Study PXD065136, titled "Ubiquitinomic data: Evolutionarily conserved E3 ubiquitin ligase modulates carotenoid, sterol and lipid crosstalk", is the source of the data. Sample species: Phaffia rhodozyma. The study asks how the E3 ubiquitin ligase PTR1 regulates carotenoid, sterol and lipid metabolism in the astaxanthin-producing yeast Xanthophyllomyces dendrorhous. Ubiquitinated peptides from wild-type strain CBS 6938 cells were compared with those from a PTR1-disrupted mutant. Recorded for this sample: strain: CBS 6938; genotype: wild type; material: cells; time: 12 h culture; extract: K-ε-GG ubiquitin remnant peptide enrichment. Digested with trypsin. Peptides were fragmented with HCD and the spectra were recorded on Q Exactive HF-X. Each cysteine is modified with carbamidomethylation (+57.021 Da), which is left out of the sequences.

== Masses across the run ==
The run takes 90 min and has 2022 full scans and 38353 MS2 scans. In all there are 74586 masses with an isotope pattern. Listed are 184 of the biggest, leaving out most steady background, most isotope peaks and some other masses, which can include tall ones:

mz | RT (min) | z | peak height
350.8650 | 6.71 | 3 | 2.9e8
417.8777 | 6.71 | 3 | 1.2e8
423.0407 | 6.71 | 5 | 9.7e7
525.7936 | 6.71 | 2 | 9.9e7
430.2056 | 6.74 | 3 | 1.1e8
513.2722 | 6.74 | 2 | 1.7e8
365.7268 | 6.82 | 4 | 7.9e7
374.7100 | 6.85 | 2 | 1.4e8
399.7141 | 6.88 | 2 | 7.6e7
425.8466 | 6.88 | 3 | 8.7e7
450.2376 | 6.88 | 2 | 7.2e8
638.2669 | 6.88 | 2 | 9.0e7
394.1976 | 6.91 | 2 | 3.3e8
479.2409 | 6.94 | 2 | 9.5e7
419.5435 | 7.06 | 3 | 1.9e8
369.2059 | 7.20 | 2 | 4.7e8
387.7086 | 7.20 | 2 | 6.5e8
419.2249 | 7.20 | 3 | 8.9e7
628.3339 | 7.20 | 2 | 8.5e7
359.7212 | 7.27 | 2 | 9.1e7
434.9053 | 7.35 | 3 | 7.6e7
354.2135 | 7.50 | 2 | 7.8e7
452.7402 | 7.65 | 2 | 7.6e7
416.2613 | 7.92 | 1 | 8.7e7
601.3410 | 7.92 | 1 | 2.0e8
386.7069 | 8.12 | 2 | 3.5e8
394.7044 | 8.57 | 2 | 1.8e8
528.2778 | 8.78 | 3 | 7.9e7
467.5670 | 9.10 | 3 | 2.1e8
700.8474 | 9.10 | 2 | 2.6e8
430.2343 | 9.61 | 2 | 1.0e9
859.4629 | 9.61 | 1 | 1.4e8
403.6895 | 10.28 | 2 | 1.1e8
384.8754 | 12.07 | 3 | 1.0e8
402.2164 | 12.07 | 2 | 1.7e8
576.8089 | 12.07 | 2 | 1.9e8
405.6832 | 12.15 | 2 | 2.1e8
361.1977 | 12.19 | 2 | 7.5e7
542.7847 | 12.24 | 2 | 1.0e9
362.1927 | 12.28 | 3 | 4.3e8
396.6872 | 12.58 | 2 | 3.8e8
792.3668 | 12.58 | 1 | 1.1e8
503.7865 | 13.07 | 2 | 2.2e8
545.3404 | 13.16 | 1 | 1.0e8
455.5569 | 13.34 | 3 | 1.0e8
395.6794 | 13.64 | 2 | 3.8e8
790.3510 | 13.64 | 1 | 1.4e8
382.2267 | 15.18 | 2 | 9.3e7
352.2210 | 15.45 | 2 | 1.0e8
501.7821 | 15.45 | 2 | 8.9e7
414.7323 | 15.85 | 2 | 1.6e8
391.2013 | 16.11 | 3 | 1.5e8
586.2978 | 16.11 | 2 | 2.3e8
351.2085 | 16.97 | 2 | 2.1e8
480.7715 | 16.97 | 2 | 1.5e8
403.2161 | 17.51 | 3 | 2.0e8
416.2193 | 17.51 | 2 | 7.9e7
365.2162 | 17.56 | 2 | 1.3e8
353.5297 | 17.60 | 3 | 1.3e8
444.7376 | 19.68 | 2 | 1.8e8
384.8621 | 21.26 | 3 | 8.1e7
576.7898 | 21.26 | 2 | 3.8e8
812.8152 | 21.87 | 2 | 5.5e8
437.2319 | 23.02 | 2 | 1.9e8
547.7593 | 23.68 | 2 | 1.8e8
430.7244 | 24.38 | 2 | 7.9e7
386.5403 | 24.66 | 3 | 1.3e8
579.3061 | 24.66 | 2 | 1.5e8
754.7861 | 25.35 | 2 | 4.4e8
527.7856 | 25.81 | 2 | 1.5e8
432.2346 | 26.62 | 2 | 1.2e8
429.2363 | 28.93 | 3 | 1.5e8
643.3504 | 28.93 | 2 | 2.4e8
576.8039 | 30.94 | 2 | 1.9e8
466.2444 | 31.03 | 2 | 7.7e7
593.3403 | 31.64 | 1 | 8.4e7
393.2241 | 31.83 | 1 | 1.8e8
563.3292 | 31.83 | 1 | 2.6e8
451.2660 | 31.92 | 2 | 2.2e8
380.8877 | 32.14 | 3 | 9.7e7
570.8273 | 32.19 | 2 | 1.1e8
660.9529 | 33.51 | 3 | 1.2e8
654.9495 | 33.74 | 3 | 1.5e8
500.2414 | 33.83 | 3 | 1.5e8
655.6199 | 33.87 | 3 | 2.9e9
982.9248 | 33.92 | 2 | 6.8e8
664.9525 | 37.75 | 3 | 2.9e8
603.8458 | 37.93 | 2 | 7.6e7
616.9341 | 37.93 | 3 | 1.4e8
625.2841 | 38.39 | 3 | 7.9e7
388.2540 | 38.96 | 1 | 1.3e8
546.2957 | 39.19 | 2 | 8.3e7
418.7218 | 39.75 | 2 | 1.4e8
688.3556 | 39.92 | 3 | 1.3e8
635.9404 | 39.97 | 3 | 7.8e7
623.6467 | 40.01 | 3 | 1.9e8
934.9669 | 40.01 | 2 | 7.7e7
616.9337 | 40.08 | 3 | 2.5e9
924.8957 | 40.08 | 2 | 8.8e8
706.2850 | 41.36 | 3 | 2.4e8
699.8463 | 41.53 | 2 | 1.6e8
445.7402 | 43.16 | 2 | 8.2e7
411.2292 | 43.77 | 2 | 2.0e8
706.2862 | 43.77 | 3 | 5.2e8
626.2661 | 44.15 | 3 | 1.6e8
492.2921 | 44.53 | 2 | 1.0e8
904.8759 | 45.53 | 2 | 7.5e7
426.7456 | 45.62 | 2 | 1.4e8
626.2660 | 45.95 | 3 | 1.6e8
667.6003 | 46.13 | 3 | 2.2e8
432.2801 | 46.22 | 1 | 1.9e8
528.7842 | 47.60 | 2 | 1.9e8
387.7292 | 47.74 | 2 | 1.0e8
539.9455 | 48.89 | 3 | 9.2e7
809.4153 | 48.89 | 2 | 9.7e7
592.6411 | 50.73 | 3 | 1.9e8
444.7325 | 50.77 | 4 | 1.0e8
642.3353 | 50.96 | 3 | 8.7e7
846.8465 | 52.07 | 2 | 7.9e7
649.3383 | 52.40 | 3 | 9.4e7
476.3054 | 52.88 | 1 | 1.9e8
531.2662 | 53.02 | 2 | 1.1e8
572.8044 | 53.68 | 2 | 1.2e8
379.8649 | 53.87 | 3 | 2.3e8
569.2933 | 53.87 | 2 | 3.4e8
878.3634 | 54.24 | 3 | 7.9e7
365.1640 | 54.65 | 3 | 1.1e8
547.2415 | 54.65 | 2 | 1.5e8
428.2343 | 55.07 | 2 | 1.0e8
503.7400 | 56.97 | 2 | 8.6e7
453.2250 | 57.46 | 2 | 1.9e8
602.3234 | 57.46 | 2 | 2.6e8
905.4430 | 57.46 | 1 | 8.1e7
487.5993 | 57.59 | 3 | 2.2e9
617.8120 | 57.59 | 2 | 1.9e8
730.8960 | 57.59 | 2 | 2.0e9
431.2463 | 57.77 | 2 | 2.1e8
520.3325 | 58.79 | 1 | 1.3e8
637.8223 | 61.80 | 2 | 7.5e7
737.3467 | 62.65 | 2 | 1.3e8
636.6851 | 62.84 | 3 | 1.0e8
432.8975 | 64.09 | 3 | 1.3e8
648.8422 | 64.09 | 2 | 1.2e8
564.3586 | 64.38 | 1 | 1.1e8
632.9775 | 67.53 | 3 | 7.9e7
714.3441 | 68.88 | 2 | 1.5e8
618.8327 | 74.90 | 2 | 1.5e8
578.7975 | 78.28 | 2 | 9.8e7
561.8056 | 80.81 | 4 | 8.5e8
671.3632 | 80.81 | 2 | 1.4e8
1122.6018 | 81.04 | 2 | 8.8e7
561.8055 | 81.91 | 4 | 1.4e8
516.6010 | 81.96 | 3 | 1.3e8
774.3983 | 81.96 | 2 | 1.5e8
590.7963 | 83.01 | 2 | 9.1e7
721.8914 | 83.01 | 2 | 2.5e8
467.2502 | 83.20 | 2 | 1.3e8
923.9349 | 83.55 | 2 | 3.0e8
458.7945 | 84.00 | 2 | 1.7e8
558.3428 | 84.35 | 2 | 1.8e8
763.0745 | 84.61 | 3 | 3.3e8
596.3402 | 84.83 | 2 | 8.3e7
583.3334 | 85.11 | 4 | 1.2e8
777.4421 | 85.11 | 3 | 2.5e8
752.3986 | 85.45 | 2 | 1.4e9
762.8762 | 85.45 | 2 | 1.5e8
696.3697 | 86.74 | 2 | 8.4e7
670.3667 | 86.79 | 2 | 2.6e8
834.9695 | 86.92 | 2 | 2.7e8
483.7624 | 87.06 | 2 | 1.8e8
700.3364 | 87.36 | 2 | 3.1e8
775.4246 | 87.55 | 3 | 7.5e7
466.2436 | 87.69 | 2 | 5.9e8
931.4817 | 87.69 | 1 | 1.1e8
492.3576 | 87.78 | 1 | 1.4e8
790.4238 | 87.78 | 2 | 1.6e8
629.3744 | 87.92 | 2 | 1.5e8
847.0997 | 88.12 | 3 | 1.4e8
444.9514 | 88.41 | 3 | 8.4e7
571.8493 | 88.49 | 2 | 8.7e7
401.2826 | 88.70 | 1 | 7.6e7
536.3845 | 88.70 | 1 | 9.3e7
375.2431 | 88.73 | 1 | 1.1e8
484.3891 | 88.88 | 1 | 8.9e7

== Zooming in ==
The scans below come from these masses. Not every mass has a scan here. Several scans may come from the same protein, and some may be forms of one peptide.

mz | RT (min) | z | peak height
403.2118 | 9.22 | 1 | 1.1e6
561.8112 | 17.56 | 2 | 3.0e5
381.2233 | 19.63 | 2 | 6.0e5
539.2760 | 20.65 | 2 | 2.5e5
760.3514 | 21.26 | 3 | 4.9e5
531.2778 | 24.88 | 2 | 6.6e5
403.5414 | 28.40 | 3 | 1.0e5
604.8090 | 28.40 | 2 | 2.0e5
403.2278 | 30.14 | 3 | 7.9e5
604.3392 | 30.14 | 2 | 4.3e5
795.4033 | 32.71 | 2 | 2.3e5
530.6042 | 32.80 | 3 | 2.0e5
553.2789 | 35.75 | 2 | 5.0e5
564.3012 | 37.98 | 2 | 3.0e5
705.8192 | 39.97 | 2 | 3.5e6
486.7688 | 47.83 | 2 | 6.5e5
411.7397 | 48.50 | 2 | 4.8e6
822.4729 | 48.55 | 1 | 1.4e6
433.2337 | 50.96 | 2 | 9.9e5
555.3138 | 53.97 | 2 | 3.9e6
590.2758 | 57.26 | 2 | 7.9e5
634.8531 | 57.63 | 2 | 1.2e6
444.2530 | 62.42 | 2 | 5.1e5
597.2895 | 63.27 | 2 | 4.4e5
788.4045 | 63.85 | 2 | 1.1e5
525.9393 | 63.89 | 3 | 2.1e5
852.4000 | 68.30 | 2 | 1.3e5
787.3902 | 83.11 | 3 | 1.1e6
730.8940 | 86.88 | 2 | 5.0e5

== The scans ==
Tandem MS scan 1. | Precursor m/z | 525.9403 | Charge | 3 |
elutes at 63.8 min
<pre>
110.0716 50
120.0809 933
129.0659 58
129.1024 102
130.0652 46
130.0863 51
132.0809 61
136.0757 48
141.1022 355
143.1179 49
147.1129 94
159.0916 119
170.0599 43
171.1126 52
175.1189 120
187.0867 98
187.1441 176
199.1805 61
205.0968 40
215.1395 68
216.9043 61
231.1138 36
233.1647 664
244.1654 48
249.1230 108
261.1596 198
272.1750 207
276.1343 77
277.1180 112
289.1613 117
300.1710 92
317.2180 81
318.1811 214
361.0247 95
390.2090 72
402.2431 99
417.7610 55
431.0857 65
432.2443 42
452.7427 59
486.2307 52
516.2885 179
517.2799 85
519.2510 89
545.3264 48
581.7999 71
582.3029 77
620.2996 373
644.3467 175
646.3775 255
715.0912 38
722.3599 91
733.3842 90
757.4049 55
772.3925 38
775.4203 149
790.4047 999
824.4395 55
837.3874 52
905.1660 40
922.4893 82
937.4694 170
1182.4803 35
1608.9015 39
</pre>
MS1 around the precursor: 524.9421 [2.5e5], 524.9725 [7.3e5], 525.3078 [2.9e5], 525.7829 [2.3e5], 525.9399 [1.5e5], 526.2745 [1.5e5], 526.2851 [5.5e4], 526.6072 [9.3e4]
Proposed sequence: LWGGEK[GG]FQNLNR [strong, 95%]
Annotated peaks: y1 at 175.12, y2 at 289.16, y3 at 402.24, y4 at 516.29, y5 at 644.35, y7^2 at 517.28, y8^2 at 581.80, b2 at 300.17, a2 at 272.18, int. GGEK[GG] at 486.23, Imm-F at 120.08, Imm-W at 159.09, y8^2 iso1 at 582.30

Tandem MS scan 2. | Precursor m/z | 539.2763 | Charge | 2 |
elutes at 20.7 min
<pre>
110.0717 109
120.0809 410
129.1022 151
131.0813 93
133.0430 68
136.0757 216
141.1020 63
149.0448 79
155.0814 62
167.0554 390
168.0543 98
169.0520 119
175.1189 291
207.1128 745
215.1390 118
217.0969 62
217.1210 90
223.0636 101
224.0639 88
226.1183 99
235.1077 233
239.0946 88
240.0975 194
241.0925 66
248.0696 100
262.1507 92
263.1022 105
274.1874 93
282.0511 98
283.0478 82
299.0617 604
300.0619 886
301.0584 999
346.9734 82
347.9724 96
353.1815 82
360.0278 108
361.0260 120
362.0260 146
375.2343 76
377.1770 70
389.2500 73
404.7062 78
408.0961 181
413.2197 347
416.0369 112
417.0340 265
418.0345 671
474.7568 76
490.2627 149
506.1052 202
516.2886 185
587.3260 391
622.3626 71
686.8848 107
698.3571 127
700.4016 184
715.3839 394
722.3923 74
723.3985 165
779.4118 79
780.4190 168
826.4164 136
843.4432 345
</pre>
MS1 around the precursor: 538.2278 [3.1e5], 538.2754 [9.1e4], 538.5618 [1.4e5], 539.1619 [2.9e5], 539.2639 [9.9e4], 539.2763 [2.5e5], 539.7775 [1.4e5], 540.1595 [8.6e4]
Proposed sequence: SFQQANQVR [very strong, 99%]
Annotated peaks: y1 at 175.12, y2 at 274.19, y4 at 516.29, y5 at 587.33, y6 at 715.38, y7 at 843.44, b2 at 235.11, y6-17 at 698.36, y7-17 at 826.42, b2-18 at 217.10, a2 at 207.11, Imm-F at 120.08

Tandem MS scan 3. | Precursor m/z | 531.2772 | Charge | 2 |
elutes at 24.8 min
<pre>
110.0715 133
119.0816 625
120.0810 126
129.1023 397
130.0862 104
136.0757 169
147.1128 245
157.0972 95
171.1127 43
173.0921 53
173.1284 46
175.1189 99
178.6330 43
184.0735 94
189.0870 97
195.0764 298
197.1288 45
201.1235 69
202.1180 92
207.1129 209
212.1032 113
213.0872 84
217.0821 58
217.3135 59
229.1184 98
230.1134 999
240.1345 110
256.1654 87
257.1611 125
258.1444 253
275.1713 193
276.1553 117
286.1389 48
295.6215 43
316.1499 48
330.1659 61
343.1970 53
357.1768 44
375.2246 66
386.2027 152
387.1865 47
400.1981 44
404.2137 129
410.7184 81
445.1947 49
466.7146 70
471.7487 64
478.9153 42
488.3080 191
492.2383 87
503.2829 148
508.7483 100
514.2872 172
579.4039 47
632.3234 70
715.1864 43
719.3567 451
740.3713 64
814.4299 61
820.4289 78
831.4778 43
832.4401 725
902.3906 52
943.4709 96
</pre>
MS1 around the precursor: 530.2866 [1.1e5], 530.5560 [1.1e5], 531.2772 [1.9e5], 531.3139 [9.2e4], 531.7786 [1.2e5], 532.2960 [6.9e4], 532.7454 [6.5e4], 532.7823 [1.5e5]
Proposed sequence: TQLSEVEQK [very strong, 99%]
Annotated peaks: y1 at 147.11, y2 at 275.17, y3 at 404.21, y4 at 503.28, y5 at 632.32, y6 at 719.36, y7 at 832.44, b2 at 230.11, b3 at 343.20, y1-18 at 129.10, y1-17 at 130.09, y2-18 at 257.16, y2-17 at 258.14, y3-18 at 386.20, y3-17 at 387.19, y7-18 at 814.43, y8-17 at 943.47, y8-18^2 at 471.75, b2-18 at 212.10, b2-17 at 213.09, a2 at 202.12, int. LS-28 at 173.13, int. SE-28 at 189.09, int. LS at 201.12, int. SE at 217.08, int. EV at 229.12, int. SEV at 316.15, int. LSE at 330.17, int. VEQ at 357.18, int. SEVE at 445.19

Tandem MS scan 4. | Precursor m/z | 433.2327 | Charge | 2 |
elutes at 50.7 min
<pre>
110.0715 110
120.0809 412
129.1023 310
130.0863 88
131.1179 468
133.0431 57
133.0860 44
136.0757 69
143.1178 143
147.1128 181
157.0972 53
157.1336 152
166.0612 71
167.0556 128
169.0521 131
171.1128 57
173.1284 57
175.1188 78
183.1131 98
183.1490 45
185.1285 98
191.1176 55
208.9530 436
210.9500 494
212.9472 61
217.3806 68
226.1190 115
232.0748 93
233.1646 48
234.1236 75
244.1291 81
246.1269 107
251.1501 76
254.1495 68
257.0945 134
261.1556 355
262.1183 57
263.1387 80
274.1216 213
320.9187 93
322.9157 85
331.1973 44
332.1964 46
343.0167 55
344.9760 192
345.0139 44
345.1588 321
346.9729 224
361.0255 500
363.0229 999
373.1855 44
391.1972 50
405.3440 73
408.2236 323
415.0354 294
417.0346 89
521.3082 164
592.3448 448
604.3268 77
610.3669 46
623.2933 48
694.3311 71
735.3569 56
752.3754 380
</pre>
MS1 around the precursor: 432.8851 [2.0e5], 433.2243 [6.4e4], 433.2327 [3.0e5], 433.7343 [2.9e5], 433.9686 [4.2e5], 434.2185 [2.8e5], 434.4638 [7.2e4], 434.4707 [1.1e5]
Proposed sequence: LCALFNK [very strong, 99%]
Annotated peaks: y1 at 147.11, y2 at 261.16, y3 at 408.22, y4 at 521.31, y5 at 592.34, y6 at 752.38, b2 at 274.12, b3 at 345.16, y1-18 at 129.10, y1-17 at 130.09, y2-17 at 244.13, y3-17 at 391.20, a2 at 246.13, int. ALF at 332.20, Imm-F at 120.08, Imm-C(cam) at 133.04

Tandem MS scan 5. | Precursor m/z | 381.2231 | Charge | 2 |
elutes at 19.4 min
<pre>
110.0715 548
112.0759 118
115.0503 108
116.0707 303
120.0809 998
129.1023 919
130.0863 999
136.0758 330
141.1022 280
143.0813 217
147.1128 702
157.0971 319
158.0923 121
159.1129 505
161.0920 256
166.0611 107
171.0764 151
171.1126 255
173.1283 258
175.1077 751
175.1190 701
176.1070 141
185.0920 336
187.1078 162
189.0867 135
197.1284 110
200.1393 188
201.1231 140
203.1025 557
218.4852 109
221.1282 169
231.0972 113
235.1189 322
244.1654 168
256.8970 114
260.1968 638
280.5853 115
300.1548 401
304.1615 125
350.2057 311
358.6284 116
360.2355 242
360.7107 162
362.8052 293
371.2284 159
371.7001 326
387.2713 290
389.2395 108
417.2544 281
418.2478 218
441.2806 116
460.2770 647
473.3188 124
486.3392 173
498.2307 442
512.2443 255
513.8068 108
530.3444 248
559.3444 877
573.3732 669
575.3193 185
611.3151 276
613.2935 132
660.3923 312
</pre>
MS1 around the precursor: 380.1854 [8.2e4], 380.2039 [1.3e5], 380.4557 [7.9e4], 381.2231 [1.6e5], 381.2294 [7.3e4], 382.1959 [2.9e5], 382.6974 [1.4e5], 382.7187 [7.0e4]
Proposed sequence: TTVAEIK [very strong, 98%]
Annotated peaks: y1 at 147.11, y2 at 260.20, y3 at 389.24, y4 at 460.28, y5 at 559.34, y6 at 660.39, b2 at 203.10, y1-18 at 129.10, y1-17 at 130.09, y3-18 at 371.23, b2-18 at 185.09, a2 at 175.11, int. VAE at 300.15

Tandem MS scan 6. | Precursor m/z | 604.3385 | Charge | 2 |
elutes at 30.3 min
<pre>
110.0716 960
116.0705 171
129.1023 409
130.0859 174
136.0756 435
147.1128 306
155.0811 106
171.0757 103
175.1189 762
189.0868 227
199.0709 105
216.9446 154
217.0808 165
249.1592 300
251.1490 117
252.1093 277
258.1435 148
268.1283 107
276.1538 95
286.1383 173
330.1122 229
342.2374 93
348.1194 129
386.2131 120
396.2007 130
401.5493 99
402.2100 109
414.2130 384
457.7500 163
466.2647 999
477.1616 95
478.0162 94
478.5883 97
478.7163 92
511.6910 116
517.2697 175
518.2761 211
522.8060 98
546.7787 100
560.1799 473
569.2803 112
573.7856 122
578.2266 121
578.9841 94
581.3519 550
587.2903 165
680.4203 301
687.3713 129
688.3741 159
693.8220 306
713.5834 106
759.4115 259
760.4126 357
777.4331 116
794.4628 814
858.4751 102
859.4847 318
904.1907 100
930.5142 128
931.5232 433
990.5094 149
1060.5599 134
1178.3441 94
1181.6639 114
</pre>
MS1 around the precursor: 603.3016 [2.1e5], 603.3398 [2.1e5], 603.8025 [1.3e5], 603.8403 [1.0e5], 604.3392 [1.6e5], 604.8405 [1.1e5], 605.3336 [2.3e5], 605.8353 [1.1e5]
Proposed sequence: YLHNVGIVHR [very strong, 99%]
Annotated peaks: y1 at 175.12, y5 at 581.35, y6 at 680.42, y7 at 794.46, y8 at 931.52, y8^2 at 466.26, y9^2 at 522.81, b3 at 414.21, y7-17 at 777.43, y8-17^2 at 457.75, b3-18 at 396.20, a2 at 249.16, int. LH at 251.15, int. HN at 252.11, Imm-H at 110.07, Imm-Y at 136.08

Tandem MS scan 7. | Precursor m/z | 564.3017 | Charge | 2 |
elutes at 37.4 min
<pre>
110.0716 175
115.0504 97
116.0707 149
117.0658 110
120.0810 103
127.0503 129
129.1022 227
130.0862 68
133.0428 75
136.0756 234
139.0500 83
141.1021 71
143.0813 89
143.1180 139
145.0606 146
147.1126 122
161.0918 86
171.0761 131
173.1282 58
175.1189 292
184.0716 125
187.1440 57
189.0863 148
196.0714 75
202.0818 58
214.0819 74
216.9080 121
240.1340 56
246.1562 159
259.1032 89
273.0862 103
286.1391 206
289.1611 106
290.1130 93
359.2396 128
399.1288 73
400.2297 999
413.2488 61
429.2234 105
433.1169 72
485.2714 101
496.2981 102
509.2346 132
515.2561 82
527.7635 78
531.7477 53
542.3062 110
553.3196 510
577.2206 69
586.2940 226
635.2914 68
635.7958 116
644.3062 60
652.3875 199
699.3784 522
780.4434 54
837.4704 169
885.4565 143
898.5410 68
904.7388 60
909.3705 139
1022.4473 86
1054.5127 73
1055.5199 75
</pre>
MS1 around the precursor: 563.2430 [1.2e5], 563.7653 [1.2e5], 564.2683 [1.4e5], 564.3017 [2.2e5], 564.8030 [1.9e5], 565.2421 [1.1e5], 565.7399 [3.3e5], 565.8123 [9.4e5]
Proposed sequence: K[GG]WLADPAGR [very strong, 99%]
Annotated peaks: y1 at 175.12, y4 at 400.23, y5 at 515.26, y6 at 586.29, y7 at 699.38, y8 at 885.46, b2 at 429.22, b3 at 542.31

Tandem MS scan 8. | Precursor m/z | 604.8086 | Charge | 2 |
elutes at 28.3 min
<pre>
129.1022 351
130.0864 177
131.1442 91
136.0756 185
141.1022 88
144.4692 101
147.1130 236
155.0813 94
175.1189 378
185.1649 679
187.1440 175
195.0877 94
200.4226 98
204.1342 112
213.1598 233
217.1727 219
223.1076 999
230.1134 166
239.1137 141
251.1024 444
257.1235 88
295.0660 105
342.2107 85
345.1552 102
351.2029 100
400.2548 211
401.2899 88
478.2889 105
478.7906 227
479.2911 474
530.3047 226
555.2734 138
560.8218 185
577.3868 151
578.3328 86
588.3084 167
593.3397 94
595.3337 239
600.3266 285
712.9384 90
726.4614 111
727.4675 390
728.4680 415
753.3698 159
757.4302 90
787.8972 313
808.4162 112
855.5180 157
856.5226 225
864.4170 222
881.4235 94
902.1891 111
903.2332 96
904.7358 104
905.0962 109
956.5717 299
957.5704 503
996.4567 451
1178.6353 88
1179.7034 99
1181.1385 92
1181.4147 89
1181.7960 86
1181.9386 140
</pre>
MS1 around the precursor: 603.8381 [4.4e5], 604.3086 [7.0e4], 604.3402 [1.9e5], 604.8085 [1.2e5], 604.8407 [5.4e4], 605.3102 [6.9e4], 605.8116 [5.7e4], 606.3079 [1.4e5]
Proposed sequence: VLDQCK[GG]FGK [very strong, 99%]
Annotated peaks: y1 at 147.11, y2 at 204.13, y3 at 351.20, y4 at 593.34, y5 at 753.37, y6 at 881.42, y7 at 996.46, y8^2 at 555.27, b2 at 213.16, y1-18 at 129.10, y1-17 at 130.09, a2 at 185.16

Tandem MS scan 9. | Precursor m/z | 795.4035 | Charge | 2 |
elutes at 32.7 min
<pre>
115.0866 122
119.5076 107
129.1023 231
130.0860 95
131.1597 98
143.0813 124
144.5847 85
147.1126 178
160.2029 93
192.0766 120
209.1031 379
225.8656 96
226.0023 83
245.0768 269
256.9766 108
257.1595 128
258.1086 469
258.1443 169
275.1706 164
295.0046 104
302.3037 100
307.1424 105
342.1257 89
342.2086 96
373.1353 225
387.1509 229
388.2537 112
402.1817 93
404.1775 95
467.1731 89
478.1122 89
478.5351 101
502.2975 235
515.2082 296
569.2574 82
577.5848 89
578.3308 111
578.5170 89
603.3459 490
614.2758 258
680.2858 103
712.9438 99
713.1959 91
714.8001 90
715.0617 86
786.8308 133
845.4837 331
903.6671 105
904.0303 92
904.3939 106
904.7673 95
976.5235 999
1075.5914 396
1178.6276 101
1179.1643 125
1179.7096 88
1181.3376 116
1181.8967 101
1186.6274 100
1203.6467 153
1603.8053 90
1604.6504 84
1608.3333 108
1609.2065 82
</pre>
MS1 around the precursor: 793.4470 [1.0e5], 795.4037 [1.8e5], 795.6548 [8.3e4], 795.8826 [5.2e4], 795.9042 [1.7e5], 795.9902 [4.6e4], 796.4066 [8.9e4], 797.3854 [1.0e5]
Proposed sequence: AADEQVMK[GG]TNLQK [very strong, 99%]
Annotated peaks: y1 at 147.11, y2 at 275.17, y3 at 388.25, y4 at 502.30, y5 at 603.35, y6 at 845.48, y7 at 976.52, y8 at 1075.59, y9 at 1203.65, b2 at 143.08, b3 at 258.11, b4 at 387.15, b5 at 515.21, b6 at 614.28, y1-18 at 129.10, y1-17 at 130.09, y2-18 at 257.16, y2-17 at 258.14, y9-17 at 1186.63, a2 at 115.09, int. DE at 245.08, int. DEQ at 373.14

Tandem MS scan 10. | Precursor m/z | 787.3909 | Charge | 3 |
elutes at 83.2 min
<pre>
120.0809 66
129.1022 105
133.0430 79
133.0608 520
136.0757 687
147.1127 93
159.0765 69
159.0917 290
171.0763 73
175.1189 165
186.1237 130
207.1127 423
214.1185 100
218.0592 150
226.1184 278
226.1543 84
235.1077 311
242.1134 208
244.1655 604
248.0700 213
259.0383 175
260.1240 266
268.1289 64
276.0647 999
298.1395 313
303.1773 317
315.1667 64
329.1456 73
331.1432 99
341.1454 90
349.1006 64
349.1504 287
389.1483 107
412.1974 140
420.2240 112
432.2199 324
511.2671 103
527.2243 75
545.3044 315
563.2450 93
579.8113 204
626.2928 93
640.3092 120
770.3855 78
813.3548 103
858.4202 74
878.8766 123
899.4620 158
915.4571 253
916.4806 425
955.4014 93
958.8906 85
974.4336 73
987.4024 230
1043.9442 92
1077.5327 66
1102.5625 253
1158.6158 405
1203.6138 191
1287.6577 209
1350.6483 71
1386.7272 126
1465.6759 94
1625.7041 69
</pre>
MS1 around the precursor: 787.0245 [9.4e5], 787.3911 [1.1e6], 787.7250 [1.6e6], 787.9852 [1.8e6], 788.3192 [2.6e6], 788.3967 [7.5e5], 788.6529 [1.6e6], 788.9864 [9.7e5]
Proposed sequence: YANVDPQWVEPEEK[GG]AFVPK [strong, 90%]
Annotated peaks: y1 at 147.11, y2 at 244.17, y9 at 1158.62, y9^2 at 579.81, y10 at 1287.66, y11 at 1386.73, y14^2 at 899.46, b2 at 235.11, b3 at 349.15, b5 at 563.25, b8 at 974.43, y1-18 at 129.10, y2-18 at 226.15, b3-18 at 331.14, a2 at 207.11, int. NVD at 329.15, int. DPQ at 341.15, int. PQW at 412.20, int. PQWV at 511.27, int. DPQW at 527.22, int. PQWVE at 640.31, Imm-F at 120.08, Imm-Y at 136.08, Imm-W at 159.09

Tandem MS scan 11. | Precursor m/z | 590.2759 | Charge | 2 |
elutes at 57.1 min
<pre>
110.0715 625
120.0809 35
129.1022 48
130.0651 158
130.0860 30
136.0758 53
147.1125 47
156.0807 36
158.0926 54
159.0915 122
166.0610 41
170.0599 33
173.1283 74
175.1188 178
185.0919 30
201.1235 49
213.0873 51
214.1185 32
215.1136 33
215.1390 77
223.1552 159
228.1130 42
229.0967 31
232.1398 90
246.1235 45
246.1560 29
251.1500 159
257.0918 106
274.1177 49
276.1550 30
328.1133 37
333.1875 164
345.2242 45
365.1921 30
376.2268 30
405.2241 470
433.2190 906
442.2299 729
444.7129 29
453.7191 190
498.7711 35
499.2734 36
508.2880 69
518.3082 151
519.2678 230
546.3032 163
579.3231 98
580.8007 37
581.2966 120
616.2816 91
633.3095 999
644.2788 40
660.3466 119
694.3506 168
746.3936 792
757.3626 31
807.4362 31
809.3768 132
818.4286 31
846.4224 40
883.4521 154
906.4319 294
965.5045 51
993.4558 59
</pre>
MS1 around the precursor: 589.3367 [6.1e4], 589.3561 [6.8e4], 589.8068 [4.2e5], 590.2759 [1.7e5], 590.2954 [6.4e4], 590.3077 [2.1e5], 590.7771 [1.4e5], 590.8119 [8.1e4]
Proposed sequence: WSPDDAYVAR [very strong, 99%]
Annotated peaks: y1 at 175.12, y2 at 246.16, y3 at 345.22, y4 at 508.29, y5 at 579.32, y6 at 694.35, y7 at 809.38, y8 at 906.43, y8^2 at 453.72, y9 at 993.46, b2 at 274.12, y1-17 at 158.09, y8-18^2 at 444.71, a2 at 246.12, Imm-Y at 136.08, Imm-W at 159.09

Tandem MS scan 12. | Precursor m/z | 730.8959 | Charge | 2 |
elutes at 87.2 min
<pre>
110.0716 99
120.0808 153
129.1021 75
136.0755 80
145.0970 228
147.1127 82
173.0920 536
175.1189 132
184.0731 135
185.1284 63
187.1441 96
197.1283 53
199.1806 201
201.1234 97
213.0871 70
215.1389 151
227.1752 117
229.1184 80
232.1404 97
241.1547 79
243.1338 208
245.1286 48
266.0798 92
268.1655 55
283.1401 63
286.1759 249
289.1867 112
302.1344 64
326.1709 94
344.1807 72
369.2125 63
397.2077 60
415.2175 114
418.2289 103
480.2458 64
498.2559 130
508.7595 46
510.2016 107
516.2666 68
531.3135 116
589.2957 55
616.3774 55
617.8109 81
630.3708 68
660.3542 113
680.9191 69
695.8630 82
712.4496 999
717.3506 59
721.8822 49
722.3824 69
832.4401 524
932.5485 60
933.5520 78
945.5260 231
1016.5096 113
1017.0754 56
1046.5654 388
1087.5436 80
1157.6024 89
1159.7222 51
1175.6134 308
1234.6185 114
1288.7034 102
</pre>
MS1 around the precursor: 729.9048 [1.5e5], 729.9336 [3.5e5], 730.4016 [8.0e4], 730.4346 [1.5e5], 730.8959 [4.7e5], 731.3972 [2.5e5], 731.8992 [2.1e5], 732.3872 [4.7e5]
Proposed sequence: TAIETLTAELEAAK [very strong, 99%]
Annotated peaks: y1 at 147.11, y3 at 289.19, y4 at 418.23, y5 at 531.31, y6 at 660.35, y8 at 832.44, y9 at 945.53, y10 at 1046.57, y11 at 1175.61, y12 at 1288.70, b2 at 173.09, b3 at 286.18, b4 at 415.22, b5 at 516.27, y1-18 at 129.10, y2-17 at 201.12, y11-18 at 1157.60, b3-18 at 268.17, b4-18 at 397.21, b5-18 at 498.26, a2 at 145.10, prec-17^2 at 722.38, int. AI at 185.13, int. TL-28 at 187.14, int. TL-18 at 197.13, int. TL at 215.14, int. IE at 243.13, int. TAE at 302.13, int. IET-18 at 326.17, int. IET at 344.18

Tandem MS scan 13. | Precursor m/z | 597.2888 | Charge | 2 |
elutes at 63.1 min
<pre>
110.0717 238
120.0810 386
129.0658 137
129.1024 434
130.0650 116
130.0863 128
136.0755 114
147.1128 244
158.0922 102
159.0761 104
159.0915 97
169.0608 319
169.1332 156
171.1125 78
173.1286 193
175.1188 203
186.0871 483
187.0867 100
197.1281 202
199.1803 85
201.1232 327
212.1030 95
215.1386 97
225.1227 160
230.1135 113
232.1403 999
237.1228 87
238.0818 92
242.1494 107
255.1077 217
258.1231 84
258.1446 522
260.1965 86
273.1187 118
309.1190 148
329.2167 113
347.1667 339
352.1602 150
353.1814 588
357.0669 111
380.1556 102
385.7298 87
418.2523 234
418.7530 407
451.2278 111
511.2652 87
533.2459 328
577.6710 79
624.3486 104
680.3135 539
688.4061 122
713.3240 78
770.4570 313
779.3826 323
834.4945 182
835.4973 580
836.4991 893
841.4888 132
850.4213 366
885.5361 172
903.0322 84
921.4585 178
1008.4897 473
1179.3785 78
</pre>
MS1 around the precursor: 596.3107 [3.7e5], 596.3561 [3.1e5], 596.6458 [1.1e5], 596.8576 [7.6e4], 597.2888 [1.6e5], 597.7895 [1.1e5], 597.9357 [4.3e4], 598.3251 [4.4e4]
Proposed sequence: GQSAAVFWN[Deamidated]GR [very strong, 99%]
Annotated peaks: y1 at 175.12, y2 at 232.14, y3 at 347.17, y4 at 533.25, y5 at 680.31, y6 at 779.38, y7 at 850.42, y8 at 921.46, y9 at 1008.49, b2 at 186.09, b3 at 273.12, b2-17 at 169.06, b3-18 at 255.11, a2 at 158.09, int. SAA-18 at 212.10, int. SAA at 230.11, int. AAV at 242.15, Imm-F at 120.08, Imm-W at 159.09

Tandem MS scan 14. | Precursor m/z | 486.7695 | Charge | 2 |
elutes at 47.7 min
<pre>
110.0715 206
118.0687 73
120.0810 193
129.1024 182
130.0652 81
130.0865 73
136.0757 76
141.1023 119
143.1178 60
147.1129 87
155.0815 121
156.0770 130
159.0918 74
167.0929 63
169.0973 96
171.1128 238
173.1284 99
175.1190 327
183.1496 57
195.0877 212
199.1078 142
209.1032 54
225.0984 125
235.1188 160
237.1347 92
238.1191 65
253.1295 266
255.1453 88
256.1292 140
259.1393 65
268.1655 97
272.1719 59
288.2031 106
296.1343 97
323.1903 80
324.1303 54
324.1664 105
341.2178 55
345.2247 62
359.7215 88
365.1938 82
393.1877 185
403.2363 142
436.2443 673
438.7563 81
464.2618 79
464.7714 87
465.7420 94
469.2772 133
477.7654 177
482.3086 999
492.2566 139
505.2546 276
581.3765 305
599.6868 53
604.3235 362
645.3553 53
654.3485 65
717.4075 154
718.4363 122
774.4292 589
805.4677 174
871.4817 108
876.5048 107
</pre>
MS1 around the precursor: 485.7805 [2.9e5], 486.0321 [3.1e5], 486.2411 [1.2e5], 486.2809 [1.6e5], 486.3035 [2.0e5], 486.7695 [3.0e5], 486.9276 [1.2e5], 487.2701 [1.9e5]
Proposed sequence: TPGLVCGIR [very strong, 99%]
Annotated peaks: y1 at 175.12, y2 at 288.20, y3 at 345.22, y4 at 505.25, y4^2 at 253.13, y5 at 604.32, y6 at 717.41, y7 at 774.43, y8 at 871.48, y8^2 at 436.24, b2 at 199.11, b3 at 256.13, b3-18 at 238.12, a2 at 171.11, prec-18^2 at 477.77, int. PGL at 268.17

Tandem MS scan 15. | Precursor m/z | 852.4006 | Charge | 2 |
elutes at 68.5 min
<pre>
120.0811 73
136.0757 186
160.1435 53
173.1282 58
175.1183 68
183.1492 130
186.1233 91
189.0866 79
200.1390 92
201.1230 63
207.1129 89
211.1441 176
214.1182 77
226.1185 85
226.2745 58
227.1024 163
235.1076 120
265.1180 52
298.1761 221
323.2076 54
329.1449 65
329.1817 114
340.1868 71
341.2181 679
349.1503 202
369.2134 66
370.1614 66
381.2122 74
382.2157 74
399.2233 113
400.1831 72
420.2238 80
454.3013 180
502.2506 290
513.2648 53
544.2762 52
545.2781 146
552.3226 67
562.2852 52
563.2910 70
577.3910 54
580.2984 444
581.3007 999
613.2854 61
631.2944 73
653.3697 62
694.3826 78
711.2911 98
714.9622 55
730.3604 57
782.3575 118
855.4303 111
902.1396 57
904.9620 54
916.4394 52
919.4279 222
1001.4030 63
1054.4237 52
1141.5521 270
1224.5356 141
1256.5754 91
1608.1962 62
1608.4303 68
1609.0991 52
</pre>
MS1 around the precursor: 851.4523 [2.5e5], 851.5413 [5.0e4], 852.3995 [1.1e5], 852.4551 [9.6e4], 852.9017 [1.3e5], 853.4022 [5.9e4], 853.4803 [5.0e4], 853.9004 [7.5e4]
Compared with scan 10, the neutral mass is about 656.36 Da lighter. Shared peaks include that scan's b2 and b3. Moved by the same mass: scan 10's y9 to 502.25 (y4 here), y10 to 631.29 (y5 here), y11 to 730.36 (y6 here).
Proposed sequence: YANVDPQWVEPEEK [very strong, 99%]
Annotated peaks: y4 at 502.25, y5 at 631.29, y6 at 730.36, y7 at 916.44, y9 at 1141.55, y10 at 1256.58, b2 at 235.11, b3 at 349.15, y5-18 at 613.29, a2 at 207.11, Imm-Y at 136.08

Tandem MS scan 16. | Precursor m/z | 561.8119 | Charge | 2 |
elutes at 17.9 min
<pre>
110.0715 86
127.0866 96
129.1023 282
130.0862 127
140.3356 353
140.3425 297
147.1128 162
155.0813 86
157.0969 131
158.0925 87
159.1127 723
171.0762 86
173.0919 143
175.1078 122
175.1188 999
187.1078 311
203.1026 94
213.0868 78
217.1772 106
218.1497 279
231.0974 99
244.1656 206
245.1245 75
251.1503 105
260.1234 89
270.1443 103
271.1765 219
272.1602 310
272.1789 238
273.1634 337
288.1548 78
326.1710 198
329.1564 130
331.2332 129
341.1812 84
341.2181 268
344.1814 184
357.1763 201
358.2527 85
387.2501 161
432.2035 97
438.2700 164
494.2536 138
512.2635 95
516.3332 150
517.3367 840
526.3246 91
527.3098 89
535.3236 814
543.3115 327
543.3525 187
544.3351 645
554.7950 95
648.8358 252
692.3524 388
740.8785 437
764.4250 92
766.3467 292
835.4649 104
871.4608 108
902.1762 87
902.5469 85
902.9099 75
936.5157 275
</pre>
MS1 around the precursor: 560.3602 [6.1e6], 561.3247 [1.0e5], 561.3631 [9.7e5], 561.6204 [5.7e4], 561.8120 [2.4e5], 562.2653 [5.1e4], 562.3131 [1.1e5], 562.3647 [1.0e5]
Proposed sequence: SVTATQPPPPK [very strong, 99%]
Annotated peaks: y1 at 147.11, y2 at 244.17, y3 at 341.22, y4 at 438.27, y5 at 535.32, y7 at 764.43, y8 at 835.46, y9 at 936.52, b2 at 187.11, b3 at 288.15, y1-18 at 129.10, y1-17 at 130.09, b3-18 at 270.14, b4-18 at 341.18, a2 at 159.11, int. VTA at 272.16

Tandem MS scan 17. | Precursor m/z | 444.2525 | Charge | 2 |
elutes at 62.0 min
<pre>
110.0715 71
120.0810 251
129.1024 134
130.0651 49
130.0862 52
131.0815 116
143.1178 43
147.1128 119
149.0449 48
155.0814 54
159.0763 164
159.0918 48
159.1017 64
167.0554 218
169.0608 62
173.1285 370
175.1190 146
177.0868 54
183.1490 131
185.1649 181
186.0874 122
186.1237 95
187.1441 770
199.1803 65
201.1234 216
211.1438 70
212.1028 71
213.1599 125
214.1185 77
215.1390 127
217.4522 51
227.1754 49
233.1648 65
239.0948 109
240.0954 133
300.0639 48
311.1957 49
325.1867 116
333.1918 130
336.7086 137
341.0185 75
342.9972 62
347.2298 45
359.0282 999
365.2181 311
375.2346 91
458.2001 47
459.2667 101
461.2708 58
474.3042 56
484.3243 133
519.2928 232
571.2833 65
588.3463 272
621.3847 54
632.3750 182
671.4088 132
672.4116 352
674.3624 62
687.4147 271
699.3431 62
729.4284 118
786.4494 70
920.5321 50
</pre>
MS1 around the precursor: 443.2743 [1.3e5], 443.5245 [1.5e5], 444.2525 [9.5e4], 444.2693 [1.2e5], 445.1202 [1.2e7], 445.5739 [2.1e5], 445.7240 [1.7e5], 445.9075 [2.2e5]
Proposed sequence: TGPLSVWK [very strong, 99%]
Annotated peaks: y1 at 147.11, y2 at 333.19, y4 at 519.29, y5 at 632.38, y6 at 729.43, y6^2 at 365.22, y7 at 786.45, b2 at 159.08, y1-18 at 129.10, y1-17 at 130.09, a2 at 131.08, Imm-W at 159.09
Likely co-fragmented peptide: SLVNVLSR, 2+, precursor 444.27. Ions: y1 at 175.12, b2 at 201.12, y3 at 375.23, y4 at 474.30, y5 at 588.35, y6 at 687.41

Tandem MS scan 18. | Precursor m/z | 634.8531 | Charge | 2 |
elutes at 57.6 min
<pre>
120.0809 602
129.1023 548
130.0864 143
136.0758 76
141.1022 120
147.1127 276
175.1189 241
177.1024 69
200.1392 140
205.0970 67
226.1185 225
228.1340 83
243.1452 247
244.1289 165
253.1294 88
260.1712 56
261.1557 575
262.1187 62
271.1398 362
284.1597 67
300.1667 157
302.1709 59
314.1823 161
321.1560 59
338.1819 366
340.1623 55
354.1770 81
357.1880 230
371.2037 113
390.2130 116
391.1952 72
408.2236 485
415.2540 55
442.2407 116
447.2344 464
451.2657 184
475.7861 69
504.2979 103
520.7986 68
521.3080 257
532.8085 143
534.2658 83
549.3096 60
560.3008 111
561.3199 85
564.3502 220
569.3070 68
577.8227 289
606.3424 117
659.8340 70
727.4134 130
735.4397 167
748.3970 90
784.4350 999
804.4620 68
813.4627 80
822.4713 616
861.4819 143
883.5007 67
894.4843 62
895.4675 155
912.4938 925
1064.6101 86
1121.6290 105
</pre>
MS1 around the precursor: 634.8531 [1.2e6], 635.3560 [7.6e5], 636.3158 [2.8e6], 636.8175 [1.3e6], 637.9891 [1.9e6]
Proposed sequence: FGK[GG]STLLFNK [very strong, 99%]
Annotated peaks: y1 at 147.11, y2 at 261.16, y3 at 408.22, y4 at 521.31, y6 at 735.44, y7 at 822.47, y8 at 1064.61, y8^2 at 532.81, y9 at 1121.63, y9^2 at 561.32, b2 at 205.10, b3 at 447.23, b4 at 534.27, b6 at 748.40, b7 at 861.48, y1-18 at 129.10, y1-17 at 130.09, y2-18 at 243.15, y2-17 at 244.13, y3-18 at 390.21, y3-17 at 391.20, y7-18 at 804.46, a2 at 177.10, int. STL-18 at 284.16, int. STL at 302.17, int. STLL at 415.25, Imm-F at 120.08

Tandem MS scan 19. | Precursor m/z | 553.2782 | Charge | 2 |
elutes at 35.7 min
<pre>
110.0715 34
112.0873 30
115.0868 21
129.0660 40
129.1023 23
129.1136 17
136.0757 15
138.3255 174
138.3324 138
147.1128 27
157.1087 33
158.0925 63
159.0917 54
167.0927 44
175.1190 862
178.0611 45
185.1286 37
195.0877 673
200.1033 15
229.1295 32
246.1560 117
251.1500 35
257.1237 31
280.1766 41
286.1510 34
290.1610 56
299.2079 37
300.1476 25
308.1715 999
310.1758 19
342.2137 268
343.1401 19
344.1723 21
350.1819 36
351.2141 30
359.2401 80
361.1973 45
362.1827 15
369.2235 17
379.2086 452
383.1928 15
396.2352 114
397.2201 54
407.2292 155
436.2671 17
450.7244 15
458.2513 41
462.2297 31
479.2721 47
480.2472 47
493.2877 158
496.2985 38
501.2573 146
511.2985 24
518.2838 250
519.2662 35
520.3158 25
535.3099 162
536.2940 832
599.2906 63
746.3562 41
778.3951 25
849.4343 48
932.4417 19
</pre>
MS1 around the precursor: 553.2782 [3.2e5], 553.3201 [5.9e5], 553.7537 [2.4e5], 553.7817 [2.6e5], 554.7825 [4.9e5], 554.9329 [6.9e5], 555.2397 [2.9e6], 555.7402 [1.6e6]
Proposed sequence: GAQAEEIPYK [strong, 90%]
Annotated peaks: y1 at 147.11, y2 at 310.18, y3 at 407.23, y4 at 520.32, y6 at 778.40, y7 at 849.43, b2 at 129.07, b3 at 257.12, y1-18 at 129.10, y8-18^2 at 480.25, a3 at 229.13, Imm-Y at 136.08

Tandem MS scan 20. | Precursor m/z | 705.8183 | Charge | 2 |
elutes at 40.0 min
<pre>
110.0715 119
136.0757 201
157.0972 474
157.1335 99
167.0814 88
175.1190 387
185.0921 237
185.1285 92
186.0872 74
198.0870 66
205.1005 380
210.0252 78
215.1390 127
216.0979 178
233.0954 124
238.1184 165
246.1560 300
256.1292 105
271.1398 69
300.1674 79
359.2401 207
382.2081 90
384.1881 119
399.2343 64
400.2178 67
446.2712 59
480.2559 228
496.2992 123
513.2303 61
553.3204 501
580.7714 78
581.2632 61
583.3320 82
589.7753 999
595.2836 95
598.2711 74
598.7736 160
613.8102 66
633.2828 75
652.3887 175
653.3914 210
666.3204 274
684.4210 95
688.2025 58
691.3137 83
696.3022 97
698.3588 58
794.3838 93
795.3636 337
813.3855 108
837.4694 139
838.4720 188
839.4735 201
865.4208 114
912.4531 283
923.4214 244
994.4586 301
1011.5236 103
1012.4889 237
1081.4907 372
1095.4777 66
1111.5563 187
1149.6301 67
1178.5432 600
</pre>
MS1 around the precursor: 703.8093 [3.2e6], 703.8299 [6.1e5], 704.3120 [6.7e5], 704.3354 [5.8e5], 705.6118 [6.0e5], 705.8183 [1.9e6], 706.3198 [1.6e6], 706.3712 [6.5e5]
Proposed sequence: TMPSAQEADYAAR [very strong, 99%]
Annotated peaks: y1 at 175.12, y2 at 246.16, y4 at 480.26, y5 at 595.28, y6 at 666.32, y7 at 795.36, y8 at 923.42, y9 at 994.46, y10 at 1081.49, y11 at 1178.54, y11^2 at 589.78, b2 at 233.10, y3-17 at 300.17, y11-18^2 at 580.77, y11-17^2 at 581.26, b6-18 at 598.27, a2 at 205.10, int. PS-28 at 157.10, int. PS-18 at 167.08, int. PS at 185.09, int. PSA-18 at 238.12, int. PSA at 256.13, int. PSAQ at 384.19, int. PSAQE at 513.23, Imm-Y at 136.08

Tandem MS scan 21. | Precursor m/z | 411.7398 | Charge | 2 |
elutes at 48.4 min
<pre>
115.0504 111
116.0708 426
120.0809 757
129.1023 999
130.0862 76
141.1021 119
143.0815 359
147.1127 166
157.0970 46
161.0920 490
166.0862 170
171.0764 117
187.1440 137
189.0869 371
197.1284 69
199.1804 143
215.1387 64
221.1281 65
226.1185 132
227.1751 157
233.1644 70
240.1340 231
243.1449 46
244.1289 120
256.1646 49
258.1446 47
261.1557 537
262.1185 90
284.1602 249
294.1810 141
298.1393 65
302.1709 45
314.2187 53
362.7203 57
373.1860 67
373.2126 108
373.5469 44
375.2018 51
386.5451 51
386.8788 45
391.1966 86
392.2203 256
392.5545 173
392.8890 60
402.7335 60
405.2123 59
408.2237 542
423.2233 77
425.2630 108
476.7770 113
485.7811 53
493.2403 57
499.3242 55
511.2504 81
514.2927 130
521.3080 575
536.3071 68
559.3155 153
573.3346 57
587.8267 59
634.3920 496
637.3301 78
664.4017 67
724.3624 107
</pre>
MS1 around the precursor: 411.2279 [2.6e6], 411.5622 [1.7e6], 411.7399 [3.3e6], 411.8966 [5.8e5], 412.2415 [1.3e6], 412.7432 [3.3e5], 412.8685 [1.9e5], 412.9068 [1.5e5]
Against scan 18, the neutral mass is about 446.23 Da lighter. Shared peaks include scan 18's y1, y2, y3 and y4. Shifted by that mass: scan 18's b6 to 302.17 (b3 here).
Proposed sequence: STLLFNK [very strong, 99%]
Annotated peaks: y1 at 147.11, y2 at 261.16, y3 at 408.22, y4 at 521.31, y5 at 634.39, b2 at 189.09, b3 at 302.17, y1-18 at 129.10, y1-17 at 130.09, y2-18 at 243.14, y2-17 at 244.13, y3-17 at 391.20, b2-18 at 171.08, b3-18 at 284.16, a2 at 161.09, prec-18^2 at 402.73, int. TL-28 at 187.14, int. TL-18 at 197.13, int. LL-28 at 199.18, int. TL at 215.14, int. LL at 227.18, int. FN at 262.12, int. LFN at 375.20, Imm-F at 120.08

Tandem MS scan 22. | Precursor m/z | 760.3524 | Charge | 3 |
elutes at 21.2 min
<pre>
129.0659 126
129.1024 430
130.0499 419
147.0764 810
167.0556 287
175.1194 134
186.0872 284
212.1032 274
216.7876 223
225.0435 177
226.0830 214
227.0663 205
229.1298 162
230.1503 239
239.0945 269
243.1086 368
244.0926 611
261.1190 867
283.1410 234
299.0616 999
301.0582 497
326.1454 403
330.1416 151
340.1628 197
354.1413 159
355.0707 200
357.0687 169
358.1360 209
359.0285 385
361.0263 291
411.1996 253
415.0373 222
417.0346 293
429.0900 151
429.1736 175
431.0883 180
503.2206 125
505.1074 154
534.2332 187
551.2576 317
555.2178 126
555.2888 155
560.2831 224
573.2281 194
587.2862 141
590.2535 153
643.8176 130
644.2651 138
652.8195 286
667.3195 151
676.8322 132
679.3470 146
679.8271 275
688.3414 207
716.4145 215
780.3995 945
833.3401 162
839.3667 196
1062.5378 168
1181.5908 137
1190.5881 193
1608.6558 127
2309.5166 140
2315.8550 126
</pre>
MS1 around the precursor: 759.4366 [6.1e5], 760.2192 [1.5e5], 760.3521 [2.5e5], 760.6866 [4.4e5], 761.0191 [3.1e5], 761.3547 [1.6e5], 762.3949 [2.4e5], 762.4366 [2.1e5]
Proposed sequence: TKPNNPGAPGGAGAGGAAGDASGGQNQ [very strong, 99%]
Annotated peaks: y1 at 147.08, y2 at 261.12, y5 at 503.22, y6 at 590.25, y9 at 833.34, b2 at 230.15, b5 at 555.29, b8 at 780.40, b12 at 1062.54, b13^2 at 560.28, b14 at 1190.59, b16^2 at 652.82, b17^2 at 688.34, y1-18 at 129.07, y1-17 at 130.05, y2-18 at 243.11, y2-17 at 244.09, y4-17 at 429.17, y6-17 at 573.23, y7-17 at 644.27, b14-17^2 at 587.29, b16-18^2 at 643.82, b17-17^2 at 679.83, int. GGA at 186.09, int. PGG at 212.10, int. GAPG at 283.14, int. PNN at 326.15, int. SGGQ at 330.14, int. NPGA at 340.16, int. PGGAGA at 411.20, int. PNNPGA at 551.26

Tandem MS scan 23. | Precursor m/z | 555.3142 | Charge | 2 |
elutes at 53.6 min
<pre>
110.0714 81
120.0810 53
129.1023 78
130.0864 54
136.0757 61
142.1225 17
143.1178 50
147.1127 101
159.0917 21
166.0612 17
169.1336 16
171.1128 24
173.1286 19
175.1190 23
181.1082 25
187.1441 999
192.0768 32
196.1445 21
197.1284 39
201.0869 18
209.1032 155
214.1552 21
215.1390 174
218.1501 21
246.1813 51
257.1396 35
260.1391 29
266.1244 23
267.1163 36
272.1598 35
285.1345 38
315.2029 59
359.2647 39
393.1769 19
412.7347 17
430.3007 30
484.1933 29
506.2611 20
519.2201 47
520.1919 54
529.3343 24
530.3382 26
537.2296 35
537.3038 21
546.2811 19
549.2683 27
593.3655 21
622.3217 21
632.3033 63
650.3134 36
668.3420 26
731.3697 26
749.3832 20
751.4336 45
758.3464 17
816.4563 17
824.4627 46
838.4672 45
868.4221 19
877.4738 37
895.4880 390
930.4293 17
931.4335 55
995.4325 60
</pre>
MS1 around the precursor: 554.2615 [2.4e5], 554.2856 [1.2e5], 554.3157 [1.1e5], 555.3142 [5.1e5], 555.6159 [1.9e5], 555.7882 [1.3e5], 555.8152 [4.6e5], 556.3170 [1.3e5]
Proposed sequence: TLGSGTYAIVK [very strong, 99%]
Annotated peaks: y1 at 147.11, y2 at 246.18, y3 at 359.26, y4 at 430.30, y5 at 593.37, y7 at 751.43, y8 at 838.47, y9 at 895.49, b2 at 215.14, b3 at 272.16, y1-18 at 129.10, y1-17 at 130.09, y9-18 at 877.47, b2-18 at 197.13, a2 at 187.14, int. LG-28 at 143.12, int. LG at 171.11, int. GTYA at 393.18, Imm-Y at 136.08

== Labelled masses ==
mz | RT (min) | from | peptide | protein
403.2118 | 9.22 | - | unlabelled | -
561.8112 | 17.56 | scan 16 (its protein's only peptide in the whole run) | SVTATQPPPPK | U three protein 23 (A0A0F7SSY0) (rests on one peptide)
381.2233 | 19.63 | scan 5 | TTVAEIK | Uncharacterized conserved coiled-coil protein (A0A0F7STG2)
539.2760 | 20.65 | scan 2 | SFQQANQVR | Uncharacterized protein (A0A0F7SGG5)
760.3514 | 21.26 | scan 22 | TKPNNPGAPGGAGAGGAAGDASGGQNQ | Uncharacterized conserved coiled-coil protein (A0A0F7STG2)
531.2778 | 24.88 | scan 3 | TQLSEVEQK | Uncharacterized conserved coiled-coil protein (A0A0F7STG2)
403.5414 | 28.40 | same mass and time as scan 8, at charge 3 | VLDQCK[GG]FGK | PRT1
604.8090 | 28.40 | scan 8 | VLDQCK[GG]FGK | PRT1
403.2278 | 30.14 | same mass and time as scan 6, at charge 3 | YLHNVGIVHR | Pkinase-domain-containing protein (A0A0F7SSJ0)
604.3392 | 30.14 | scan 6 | YLHNVGIVHR | Pkinase-domain-containing protein (A0A0F7SSJ0)
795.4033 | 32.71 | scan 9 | AADEQVMK[GG]TNLQK | Uncharacterized conserved coiled-coil protein (A0A0F7STG2)
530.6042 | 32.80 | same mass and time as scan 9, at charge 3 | AADEQVMK[GG]TNLQK | Uncharacterized conserved coiled-coil protein (A0A0F7STG2)
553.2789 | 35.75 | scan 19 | GAQAEEIPYK | PRT1
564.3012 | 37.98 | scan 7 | K[GG]WLADPAGR | PRT1
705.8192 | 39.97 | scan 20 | TMPSAQEADYAAR | PRT1
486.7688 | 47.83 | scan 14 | TPGLVCGIR | Uncharacterized protein (A0A0F7SGG5)
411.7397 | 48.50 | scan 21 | STLLFNK | PRT1
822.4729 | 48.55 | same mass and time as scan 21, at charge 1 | STLLFNK | PRT1
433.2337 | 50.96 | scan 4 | LCALFNK | PRT1
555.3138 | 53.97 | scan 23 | TLGSGTYAIVK | Pkinase-domain-containing protein (A0A0F7SSJ0)
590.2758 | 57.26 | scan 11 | WSPDDAYVAR | PRT1
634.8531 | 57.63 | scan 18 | FGK[GG]STLLFNK | PRT1
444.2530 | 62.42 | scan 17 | TGPLSVWK | Uncharacterized protein (A0A0F7SGG5)
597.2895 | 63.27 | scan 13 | GQSAAVFWN[Deamidated]GR | PRT1
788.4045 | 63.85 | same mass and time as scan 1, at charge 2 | LWGGEK[GG]FQNLNR | PRT1
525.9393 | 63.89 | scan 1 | LWGGEK[GG]FQNLNR | PRT1
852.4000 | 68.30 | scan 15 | YANVDPQWVEPEEK | PRT1
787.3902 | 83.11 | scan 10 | YANVDPQWVEPEEK[GG]AFVPK | PRT1
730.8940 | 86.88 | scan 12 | TAIETLTAELEAAK | Uncharacterized conserved coiled-coil protein (A0A0F7STG2)

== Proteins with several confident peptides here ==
- Scans 1, 4, 7, 8, 10, 11, 13, 15, 18, 19, 20 and 21: 12 peptides of Eukaryotic translation initiation factor 3 subunit B (PRT1, A0A0F7SQ31, Phaffia rhodozyma). These scans cover residues 55-61, 89-117, 124-142, 147-155, 163-183, 211-222 and 309-318 of its 739 residues.
- Scans 2, 14 and 17: 3 peptides of Uncharacterized protein (A0A0F7SGG5, Phaffia rhodozyma). These scans cover residues 99-107, 309-317 and 337-344 of its 362 residues.
- Scans 3, 5, 9, 12 and 22: 5 peptides of Uncharacterized conserved coiled-coil protein (A0A0F7STG2, Phaffia rhodozyma). These scans cover residues 302-308, 909-922, 988-996, 1291-1303 and 1527-1553 of its 1553 residues.
- Scans 6 and 23: 2 peptides of Pkinase-domain-containing protein (A0A0F7SSJ0, Phaffia rhodozyma). These scans cover residues 16-26 and 124-133 of its 353 residues.